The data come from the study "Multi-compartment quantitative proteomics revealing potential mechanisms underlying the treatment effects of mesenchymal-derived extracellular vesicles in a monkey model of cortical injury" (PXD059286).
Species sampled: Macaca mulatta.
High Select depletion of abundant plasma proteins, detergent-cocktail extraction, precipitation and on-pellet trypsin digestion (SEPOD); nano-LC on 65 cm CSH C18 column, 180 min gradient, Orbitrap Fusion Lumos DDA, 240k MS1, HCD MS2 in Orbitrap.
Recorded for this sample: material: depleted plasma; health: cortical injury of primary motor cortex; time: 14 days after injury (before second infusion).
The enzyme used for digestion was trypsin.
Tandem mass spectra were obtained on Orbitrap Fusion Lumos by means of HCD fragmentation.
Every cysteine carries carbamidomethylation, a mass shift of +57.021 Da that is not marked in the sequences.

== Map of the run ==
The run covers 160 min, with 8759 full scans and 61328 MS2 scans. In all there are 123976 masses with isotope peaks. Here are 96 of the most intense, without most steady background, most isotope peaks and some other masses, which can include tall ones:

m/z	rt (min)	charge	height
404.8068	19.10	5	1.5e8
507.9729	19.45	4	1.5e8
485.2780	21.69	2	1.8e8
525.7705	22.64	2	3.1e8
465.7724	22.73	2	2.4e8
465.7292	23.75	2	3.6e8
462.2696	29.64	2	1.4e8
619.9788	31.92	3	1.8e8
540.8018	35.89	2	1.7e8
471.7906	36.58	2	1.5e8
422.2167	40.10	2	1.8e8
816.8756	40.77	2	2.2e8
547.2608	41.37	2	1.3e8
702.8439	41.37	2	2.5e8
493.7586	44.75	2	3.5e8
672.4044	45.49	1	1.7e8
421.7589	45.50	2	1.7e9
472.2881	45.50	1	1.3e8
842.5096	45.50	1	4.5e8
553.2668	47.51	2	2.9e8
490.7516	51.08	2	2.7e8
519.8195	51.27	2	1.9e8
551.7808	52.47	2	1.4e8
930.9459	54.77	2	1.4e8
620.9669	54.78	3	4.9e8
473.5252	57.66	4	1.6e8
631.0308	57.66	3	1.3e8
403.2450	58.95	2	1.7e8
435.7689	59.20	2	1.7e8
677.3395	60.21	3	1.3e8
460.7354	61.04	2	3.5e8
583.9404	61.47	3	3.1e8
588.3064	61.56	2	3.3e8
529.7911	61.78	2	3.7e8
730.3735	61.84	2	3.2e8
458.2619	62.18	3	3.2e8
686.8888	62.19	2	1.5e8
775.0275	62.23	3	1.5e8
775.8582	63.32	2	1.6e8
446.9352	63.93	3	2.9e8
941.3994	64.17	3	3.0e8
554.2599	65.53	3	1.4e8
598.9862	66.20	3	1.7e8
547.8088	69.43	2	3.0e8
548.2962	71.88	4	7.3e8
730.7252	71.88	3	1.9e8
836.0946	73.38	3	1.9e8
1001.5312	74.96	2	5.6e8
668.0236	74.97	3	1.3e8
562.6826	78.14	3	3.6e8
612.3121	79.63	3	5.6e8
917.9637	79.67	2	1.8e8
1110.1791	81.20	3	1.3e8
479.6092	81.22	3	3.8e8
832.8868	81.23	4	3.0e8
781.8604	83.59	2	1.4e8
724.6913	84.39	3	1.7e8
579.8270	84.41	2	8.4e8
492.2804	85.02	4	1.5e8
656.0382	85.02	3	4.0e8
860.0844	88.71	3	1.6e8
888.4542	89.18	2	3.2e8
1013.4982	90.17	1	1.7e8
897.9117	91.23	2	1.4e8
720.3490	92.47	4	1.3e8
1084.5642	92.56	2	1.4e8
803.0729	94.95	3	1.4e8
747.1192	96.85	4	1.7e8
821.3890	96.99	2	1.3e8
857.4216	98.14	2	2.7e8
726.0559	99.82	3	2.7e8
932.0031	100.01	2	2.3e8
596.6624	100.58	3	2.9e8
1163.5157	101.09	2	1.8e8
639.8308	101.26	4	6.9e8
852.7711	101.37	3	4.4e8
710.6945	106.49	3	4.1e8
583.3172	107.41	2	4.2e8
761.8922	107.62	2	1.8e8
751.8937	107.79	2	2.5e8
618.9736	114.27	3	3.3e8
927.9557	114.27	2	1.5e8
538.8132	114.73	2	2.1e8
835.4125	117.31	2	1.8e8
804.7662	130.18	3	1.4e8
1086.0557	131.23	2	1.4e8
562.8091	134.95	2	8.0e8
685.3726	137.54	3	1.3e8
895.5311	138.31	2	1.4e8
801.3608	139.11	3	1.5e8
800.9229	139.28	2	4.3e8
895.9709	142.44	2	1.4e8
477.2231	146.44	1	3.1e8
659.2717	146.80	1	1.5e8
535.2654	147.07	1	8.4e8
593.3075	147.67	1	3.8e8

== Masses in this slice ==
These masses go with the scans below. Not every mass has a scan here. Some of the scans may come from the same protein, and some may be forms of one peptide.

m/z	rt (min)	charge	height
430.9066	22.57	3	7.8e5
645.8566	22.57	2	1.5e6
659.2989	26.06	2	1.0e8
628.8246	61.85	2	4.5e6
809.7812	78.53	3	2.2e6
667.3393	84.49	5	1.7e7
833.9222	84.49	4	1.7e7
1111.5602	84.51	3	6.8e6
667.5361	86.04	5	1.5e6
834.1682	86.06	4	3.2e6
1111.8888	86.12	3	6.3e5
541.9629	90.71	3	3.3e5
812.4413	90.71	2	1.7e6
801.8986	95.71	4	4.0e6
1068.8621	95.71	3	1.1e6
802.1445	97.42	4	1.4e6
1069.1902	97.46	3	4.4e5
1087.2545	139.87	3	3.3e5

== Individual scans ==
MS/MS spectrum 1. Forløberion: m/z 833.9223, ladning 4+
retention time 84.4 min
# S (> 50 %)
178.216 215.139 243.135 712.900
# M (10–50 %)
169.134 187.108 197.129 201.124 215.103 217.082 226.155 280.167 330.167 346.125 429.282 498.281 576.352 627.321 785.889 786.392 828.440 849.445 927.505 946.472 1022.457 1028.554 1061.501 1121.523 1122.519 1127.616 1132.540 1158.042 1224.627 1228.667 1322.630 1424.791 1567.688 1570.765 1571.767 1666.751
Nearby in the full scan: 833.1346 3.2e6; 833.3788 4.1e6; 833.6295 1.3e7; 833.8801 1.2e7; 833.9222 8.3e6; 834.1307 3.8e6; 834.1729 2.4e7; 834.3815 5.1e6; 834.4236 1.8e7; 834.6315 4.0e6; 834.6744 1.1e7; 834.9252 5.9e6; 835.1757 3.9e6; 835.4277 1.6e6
Labelled peaks: 429.282 y4, 576.352 y5 +F, 828.440 y7 +HD, 927.505 y8 +V, 1028.554 y9 +T, 1127.616 y10 +V, 1228.667 y11 +T, 1424.791 y13 +PV, 712.900 y13^2+, 243.135 b2 +LE, 330.167 b3 +S, 280.167 y5-NH3^2+, 215.139 a2, 169.134 internal VP-CO, 187.108 internal DV-CO, 197.129 internal VP, 201.124 internal TV, 215.103 internal DV, 217.082 internal ES, 346.125 internal ESE
Likeliest peptide: LESEETVVLEAHDANGDVPVTVTVHDFPGKK (confidence 90%)
Source protein: Complement C3 (C3, H9EXI6)

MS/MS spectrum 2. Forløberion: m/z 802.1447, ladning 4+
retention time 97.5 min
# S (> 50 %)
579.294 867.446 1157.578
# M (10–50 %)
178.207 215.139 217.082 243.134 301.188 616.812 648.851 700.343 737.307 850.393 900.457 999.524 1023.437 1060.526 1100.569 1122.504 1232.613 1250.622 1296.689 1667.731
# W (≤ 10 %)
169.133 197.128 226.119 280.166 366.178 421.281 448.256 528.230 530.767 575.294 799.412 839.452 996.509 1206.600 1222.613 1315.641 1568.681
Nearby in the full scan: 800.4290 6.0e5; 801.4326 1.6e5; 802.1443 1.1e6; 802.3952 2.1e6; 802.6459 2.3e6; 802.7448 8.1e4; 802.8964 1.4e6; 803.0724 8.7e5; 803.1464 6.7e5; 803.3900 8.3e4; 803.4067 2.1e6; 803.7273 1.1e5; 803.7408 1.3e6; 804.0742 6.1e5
Labelled peaks: 301.188 y3 +PGK, 448.256 y4 +F, 700.343 y6 +HD, 799.412 y7 +V, 900.457 y8 +T, 999.524 y9 +V, 1100.569 y10 +T, 1296.689 y12 +PV, 648.851 y12^2+, 243.134 b2 +LE, 1250.622 y24-NH3^2+, 215.139 a2
Likeliest peptide: LESEETVVLEAHDAN[Deamidated]GDVPVTVTVHDFPGK (confidence 65%); alternatively something unlisted (confidence 35%)
Source protein: Complement C3 (C3, H9EXI6), if the peptide is right

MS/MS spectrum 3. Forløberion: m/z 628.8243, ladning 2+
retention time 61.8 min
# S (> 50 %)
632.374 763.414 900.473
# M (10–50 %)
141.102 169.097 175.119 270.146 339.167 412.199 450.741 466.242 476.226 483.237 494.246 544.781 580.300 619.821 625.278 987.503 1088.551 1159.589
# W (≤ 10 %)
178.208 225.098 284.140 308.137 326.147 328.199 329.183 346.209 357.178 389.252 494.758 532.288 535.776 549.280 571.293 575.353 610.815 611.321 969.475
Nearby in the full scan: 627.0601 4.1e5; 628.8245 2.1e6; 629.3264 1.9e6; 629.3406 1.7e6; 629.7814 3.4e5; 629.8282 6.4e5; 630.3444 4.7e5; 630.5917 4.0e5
Labelled peaks: 175.119 y1 +R, 389.252 y3 +TI, 575.353 y5 +SV, 632.374 y6 +G, 763.414 y7 +M, 900.473 y8 +H, 450.741 y8^2+, 987.503 y9 +S, 1088.551 y10 +T, 544.781 y10^2+, 1159.589 y11 +A, 580.300 y11^2+, 169.097 b2 +PA, 270.146 b3 +T, 357.178 b4 +S, 625.278 b6 +HM, 535.776 y10-H2O^2+, 571.293 y11-H2O^2+, 339.167 b4-H2O, 476.226 b5-H2O, 141.102 a2, 329.183 a4, 619.821 precursor-H2O^2+, 225.098 internal SH, 308.137 internal TSH-H2O, 326.147 internal TSH
Likeliest peptide: PATSHMGSVTIR (confidence 99%)
Source protein: Complement C3 (C3, H9EXI6)

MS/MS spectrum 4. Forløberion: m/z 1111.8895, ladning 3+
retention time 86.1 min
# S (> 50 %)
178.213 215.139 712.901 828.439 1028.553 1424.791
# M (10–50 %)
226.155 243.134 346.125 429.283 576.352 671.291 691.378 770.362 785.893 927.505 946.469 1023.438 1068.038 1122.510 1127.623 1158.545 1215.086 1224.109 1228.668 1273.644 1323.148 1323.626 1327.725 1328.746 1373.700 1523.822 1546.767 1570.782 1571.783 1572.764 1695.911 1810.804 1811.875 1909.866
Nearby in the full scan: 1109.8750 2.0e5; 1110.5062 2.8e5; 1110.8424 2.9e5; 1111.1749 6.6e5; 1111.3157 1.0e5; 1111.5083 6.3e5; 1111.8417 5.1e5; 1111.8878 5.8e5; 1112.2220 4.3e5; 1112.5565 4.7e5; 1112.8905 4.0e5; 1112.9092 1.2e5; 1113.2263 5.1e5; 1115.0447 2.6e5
Against scan 1, the neutral mass is about 0.99 Da heavier. Recurring here: that scan's y5, y7, y8, y9, y10, y11, y13 and y13^2+.
Labelled peaks: 429.283 y4, 576.352 y5 +F, 691.378 y6 +D, 828.439 y7 +H, 927.505 y8 +V, 1028.553 y9 +T, 1127.623 y10 +V, 1228.668 y11 +T, 1327.725 y12 +V, 1424.791 y13 +P, 712.901 y13^2+, 1695.911 y16 +GDV, 1224.109 y23^2+, 1273.644 y24^2+ +V, 1373.700 y26^2+ +TV, 243.134 b2 +LE, 1810.804 b17, 1909.866 b18 +V, 671.291 b6-H2O, 770.362 b7-H2O, 215.139 a2, 346.125 internal ESE
Likeliest peptide: LESEETVVLEAHDAN[Deamidated]GDVPVTVTVHDFPGKK (confidence 90%)
Source protein: Complement C3 (C3, H9EXI6)

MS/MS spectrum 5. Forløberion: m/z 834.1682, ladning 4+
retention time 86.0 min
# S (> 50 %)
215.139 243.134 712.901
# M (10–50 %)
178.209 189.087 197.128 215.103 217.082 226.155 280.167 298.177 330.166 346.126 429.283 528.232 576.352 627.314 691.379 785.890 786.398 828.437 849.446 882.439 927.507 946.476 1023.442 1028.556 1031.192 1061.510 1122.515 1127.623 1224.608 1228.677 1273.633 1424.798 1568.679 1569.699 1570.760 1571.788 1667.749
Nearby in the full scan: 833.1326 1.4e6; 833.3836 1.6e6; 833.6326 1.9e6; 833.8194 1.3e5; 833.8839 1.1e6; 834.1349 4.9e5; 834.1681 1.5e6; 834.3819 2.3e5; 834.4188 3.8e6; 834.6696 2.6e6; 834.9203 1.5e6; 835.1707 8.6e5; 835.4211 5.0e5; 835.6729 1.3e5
The same neutral mass as scan 4, in a different charge state and at about the same time. Recurring here: scan 4's y6, y7, y8, y9, y10, y11, y13 and y13^2+.
Labelled peaks: 429.283 y4, 576.352 y5 +F, 691.379 y6 +D, 828.437 y7 +H, 927.507 y8 +V, 1028.556 y9 +T, 1127.623 y10 +V, 1228.677 y11 +T, 1424.798 y13 +PV, 712.901 y13^2+, 1031.192 y29^3+, 243.134 b2 +LE, 330.166 b3 +S, 280.167 y5-NH3^2+, 215.139 a2, 189.087 internal ES-CO, 197.128 internal VP, 215.103 internal DV, 217.082 internal ES, 298.177 internal PVT, 346.126 internal ESE
Likeliest peptide: LESEETVVLEAHDAN[Deamidated]GDVPVTVTVHDFPGKK (confidence 70%); alternatively something unlisted (confidence 30%)
Source protein: Complement C3 (C3, H9EXI6), if the peptide is right

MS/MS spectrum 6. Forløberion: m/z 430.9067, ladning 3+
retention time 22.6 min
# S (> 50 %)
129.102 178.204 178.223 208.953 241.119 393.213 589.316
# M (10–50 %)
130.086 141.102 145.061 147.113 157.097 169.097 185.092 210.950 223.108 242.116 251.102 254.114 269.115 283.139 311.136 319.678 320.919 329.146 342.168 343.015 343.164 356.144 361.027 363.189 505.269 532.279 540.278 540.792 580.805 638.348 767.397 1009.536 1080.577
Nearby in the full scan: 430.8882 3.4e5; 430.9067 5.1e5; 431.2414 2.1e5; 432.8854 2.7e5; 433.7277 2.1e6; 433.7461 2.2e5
Labelled peaks: 147.113 y1 +K, 363.189 y3 +SE, 638.348 y5 +FK, 319.678 y5^2+, 767.397 y6 +E, 1009.536 y8 +NK, 505.269 y8^2+, 1080.577 y9 +A, 540.792 y9^2+, 589.316 y10^2+ +P, 393.213 y10^3+, 129.102 y1-H2O, 130.086 y1-NH3, 532.279 y9-NH3^2+, 580.805 y10-NH3^2+, 283.139 internal PAN, 540.278 internal PANKE
Likeliest peptide: IPANKEFKSEK (confidence 99%)
Source protein: Complement C3 (C3, H9EXI6)

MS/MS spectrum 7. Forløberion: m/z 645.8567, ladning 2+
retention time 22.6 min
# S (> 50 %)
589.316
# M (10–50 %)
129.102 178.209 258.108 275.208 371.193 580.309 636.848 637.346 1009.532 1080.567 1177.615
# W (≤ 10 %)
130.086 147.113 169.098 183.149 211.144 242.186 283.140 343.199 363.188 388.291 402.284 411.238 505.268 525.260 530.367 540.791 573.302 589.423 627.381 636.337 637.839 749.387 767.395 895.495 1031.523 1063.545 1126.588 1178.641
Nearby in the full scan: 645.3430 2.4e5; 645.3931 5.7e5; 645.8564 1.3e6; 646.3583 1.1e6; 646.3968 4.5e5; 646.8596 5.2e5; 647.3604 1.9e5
The same neutral mass as scan 6, at another charge and at about the same time. Recurring here: that scan's y1, y3, y6, y8, y8^2+, y9, y9^2+ and y10^2+.
Labelled peaks: 147.113 y1 +K, 363.188 y3 +SE, 767.395 y6 +EFK, 895.495 y7 +K, 1009.532 y8 +N, 505.268 y8^2+, 1080.567 y9 +A, 540.791 y9^2+, 1177.615 y10 +P, 589.316 y10^2+, 211.144 b2 +IP, 129.102 y1-H2O, 130.086 y1-NH3, 749.387 y6-H2O, 1063.545 y9-NH3, 580.309 y10-H2O^2+, 636.337 b6-NH3, 1126.588 b10-H2O, 183.149 a2, 636.848 precursor-H2O^2+, 637.346 precursor-NH3^2+, 169.098 internal PA, 283.140 internal PAN, 411.238 internal PANK
Likeliest peptide: IPANKEFKSEK (confidence 99%)
Source protein: Complement C3 (C3, H9EXI6)

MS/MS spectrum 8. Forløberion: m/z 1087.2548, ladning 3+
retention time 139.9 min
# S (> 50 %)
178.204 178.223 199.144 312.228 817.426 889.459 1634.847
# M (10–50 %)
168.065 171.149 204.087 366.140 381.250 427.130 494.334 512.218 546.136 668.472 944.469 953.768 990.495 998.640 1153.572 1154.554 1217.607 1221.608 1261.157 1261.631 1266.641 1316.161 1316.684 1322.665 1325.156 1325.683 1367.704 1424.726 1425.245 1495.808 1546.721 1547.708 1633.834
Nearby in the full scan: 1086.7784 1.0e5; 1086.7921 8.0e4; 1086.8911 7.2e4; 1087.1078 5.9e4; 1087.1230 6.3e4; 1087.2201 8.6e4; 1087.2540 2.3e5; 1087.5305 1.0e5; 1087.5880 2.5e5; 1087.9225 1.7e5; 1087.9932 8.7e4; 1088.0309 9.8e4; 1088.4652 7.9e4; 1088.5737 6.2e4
Labelled peaks: 889.459 y8, 990.495 y9 +T, 1153.572 y10 +Y, 1266.641 y11 +I, 1367.704 y12 +T, 1495.808 y13 +K, 1424.726 y25^2+, 199.144 b2 +VV, 312.228 b3 +L, 1316.161 y23-NH3^2+, 171.149 a2
Likeliest peptide: VVLVSLQSGYLFIQTDKTIYTPGSTVLCR isolated at M+1 (confidence 90%)
Source protein: Complement C3 (C3, H9EXI6)

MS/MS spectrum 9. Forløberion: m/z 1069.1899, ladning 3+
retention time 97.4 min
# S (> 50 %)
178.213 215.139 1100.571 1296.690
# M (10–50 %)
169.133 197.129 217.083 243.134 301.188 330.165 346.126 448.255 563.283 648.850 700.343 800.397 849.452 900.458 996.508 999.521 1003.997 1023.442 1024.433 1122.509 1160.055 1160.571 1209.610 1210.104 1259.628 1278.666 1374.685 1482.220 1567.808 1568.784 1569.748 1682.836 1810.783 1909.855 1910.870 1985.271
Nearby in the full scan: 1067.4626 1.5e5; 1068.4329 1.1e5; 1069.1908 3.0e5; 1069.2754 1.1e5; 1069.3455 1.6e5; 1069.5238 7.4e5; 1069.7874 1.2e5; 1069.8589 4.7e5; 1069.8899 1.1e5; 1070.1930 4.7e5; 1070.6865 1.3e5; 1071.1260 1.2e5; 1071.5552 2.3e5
Against scan 4, this peptide measures about 128.10 Da lighter. The peaks in common include that scan's b2, b17 and b18. Shifted by that mass: that scan's y4 to 301.188 (y3 here), y5 to 448.255 (y4 here), y6 to 563.283 (y5 here), y7 to 700.343 (y6 here), y9 to 900.458 (y8 here).
Labelled peaks: 301.188 y3 +PGK, 448.255 y4 +F, 563.283 y5 +D, 700.343 y6 +H, 900.458 y8 +TV, 999.521 y9 +V, 1100.571 y10 +T, 1296.690 y12 +PV, 648.850 y12^2+, 1567.808 y15 +GDV, 1682.836 y16 +N[Deamidated], 1160.055 y22^2+, 1209.610 y23^2+ +V, 1482.220 y28^2+, 243.134 b2 +LE, 330.165 b3 +S, 1810.783 b17, 1909.855 b18 +V, 1278.666 y12-H2O, 215.139 a2, 169.133 internal VP-CO, 197.129 internal VP, 217.083 internal ES, 346.126 internal ESE, 1210.104 y23^2+ 13C, 1910.870 b18 13C
Likeliest peptide: LESEETVVLEAHDAN[Deamidated]GDVPVTVTVHDFPGK (confidence 95%)
Source protein: Complement C3 (C3, H9EXI6)

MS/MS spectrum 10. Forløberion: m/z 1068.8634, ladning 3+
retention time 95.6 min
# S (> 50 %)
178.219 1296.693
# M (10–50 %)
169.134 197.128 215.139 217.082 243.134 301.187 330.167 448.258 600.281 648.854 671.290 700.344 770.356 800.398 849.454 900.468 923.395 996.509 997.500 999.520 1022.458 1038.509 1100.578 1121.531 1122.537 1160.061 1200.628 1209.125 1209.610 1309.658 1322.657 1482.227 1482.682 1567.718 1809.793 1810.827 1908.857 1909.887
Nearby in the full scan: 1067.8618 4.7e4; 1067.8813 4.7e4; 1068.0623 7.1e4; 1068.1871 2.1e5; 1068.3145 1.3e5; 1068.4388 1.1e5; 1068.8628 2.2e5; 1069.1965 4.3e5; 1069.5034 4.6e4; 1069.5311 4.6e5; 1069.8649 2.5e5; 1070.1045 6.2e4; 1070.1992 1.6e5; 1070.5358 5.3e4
Relative to scan 9, the neutral mass is about 0.98 Da lighter. Shared peaks include that scan's y3, y4, y6, y8, y9, y10, y12 and y12^2+. Shifted by that mass, divided by the ion's charge: that scan's b17 to 1809.793, b18 to 1908.857, y23^2+ to 1209.125.
Labelled peaks: 301.187 y3 +PGK, 448.258 y4 +F, 700.344 y6 +HD, 900.468 y8 +TV, 999.520 y9 +V, 1100.578 y10 +T, 1296.693 y12 +PV, 648.854 y12^2+, 1038.509 y20^2+, 1209.125 y23^2+ +VLE, 243.134 b2 +LE, 330.167 b3 +S, 1809.793 b17, 1908.857 b18 +V, 671.290 b6-H2O, 770.356 b7-H2O, 215.139 a2, 169.134 internal VP-CO, 197.128 internal VP, 217.082 internal ES
Likeliest peptide: LESEETVVLEAHDANGDVPVTVTVHDFPGK (confidence 90%)
Source protein: Complement C3 (C3, H9EXI6)

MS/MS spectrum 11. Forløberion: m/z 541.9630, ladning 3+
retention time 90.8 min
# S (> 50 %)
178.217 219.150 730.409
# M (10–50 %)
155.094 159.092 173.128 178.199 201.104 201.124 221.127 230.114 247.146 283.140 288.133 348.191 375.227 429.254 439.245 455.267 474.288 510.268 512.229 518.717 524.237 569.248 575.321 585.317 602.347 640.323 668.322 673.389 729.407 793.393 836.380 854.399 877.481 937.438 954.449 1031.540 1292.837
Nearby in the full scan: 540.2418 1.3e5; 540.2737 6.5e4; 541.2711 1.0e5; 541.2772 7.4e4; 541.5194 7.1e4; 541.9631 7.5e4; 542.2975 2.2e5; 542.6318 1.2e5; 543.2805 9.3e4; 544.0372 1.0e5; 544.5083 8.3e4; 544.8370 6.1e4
Labelled peaks: 375.227 y3 +VEK, 474.288 y4 +V, 602.347 y5 +Q, 673.389 y6 +A, 730.409 y7 +G, 877.481 y8 +F, 439.245 y8^2+, 247.146 b2 +FV, 348.191 b3 +T, 575.321 b5 +VQ, 585.317 y5-NH3, 1031.540 y10-H2O, 429.254 b4-H2O, 729.407 b7-H2O, 219.150 a2, 173.128 internal VT-CO, 201.124 internal VT
Likeliest peptide: FVTVQATFGAQVVEK (confidence 99%)
Source protein: Complement C3 (C3, H9EXI6)

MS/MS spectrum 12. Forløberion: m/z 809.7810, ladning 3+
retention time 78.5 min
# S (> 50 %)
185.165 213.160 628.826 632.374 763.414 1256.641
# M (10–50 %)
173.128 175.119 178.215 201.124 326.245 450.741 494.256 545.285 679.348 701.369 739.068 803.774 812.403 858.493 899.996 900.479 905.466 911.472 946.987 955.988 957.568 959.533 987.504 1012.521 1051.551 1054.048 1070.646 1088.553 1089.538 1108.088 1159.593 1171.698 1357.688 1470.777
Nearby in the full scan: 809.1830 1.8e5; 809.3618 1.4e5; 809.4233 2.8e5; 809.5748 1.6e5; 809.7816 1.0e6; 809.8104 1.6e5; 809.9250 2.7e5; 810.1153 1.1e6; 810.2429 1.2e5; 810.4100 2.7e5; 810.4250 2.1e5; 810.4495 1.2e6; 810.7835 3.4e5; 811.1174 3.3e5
Relative to scan 3, the neutral mass is about 1170.69 Da heavier. The peaks in common include scan 3's y1, y6, y7, y8, y8^2+, y9, y10 and y11.
Labelled peaks: 175.119 y1 +R, 632.374 y6, 763.414 y7 +M, 900.479 y8 +H, 450.741 y8^2+, 987.504 y9 +S, 494.256 y9^2+, 1088.553 y10 +T, 1159.593 y11 +A, 1256.641 y12 +P, 628.826 y12^2+, 1357.688 y13 +T, 679.348 y13^2+, 1470.777 y14 +L, 899.996 y17^2+ +KTV, 1051.551 y20^2+ +SSE, 701.369 y20^3+, 1108.088 y21^2+ +L, 739.068 y21^3+, 213.160 b2 +LV, 326.245 b3 +L, 858.493 b8, 957.568 b9 +V, 1070.646 b10 +L, 1171.698 b11 +T, 185.165 a2, 803.774 precursor-H2O^3+, 173.128 internal LS-CO, 201.124 internal LS
Likeliest peptide: LVLSSEKTVLTPATSHMGSVTIR (confidence 99%)
Source protein: Complement C3 (C3, H9EXI6)

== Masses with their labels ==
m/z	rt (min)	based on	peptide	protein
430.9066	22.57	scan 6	IPANKEFKSEK	Complement C3 (H9EXI6)
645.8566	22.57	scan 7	IPANKEFKSEK	Complement C3 (H9EXI6)
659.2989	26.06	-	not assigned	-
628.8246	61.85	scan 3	PATSHMGSVTIR	Complement C3 (H9EXI6)
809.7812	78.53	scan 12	LVLSSEKTVLTPATSHMGSVTIR	Complement C3 (H9EXI6)
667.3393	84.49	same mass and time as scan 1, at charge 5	LESEETVVLEAHDANGDVPVTVTVHDFPGKK	Complement C3 (H9EXI6)
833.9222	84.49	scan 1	LESEETVVLEAHDANGDVPVTVTVHDFPGKK	Complement C3 (H9EXI6)
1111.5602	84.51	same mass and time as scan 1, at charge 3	LESEETVVLEAHDANGDVPVTVTVHDFPGKK	Complement C3 (H9EXI6)
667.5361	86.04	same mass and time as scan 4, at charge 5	LESEETVVLEAHDAN[Deamidated]GDVPVTVTVHDFPGKK	Complement C3 (H9EXI6)
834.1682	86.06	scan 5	LESEETVVLEAHDAN[Deamidated]GDVPVTVTVHDFPGKK (uncertain)	Complement C3 (H9EXI6), if the peptide is right
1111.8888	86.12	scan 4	LESEETVVLEAHDAN[Deamidated]GDVPVTVTVHDFPGKK	Complement C3 (H9EXI6)
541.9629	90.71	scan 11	FVTVQATFGAQVVEK	Complement C3 (H9EXI6)
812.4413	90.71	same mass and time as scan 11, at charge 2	FVTVQATFGAQVVEK	Complement C3 (H9EXI6)
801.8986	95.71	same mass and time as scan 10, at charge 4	LESEETVVLEAHDANGDVPVTVTVHDFPGK	Complement C3 (H9EXI6)
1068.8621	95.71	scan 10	LESEETVVLEAHDANGDVPVTVTVHDFPGK	Complement C3 (H9EXI6)
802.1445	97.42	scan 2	LESEETVVLEAHDAN[Deamidated]GDVPVTVTVHDFPGK (uncertain)	Complement C3 (H9EXI6), if the peptide is right
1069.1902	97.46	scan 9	LESEETVVLEAHDAN[Deamidated]GDVPVTVTVHDFPGK	Complement C3 (H9EXI6)
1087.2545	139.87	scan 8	VVLVSLQSGYLFIQTDKTIYTPGSTVLCR isolated at M+1	Complement C3 (H9EXI6)

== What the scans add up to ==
- Scans 1, 3, 4, 6, 7, 8, 9, 10, 11 and 12: 7 peptides of Complement C3 (C3, H9EXI6). These scans cover residues 36-100 and 105-148 of its 1663 residues. Scans 2 and 5 may belong here too.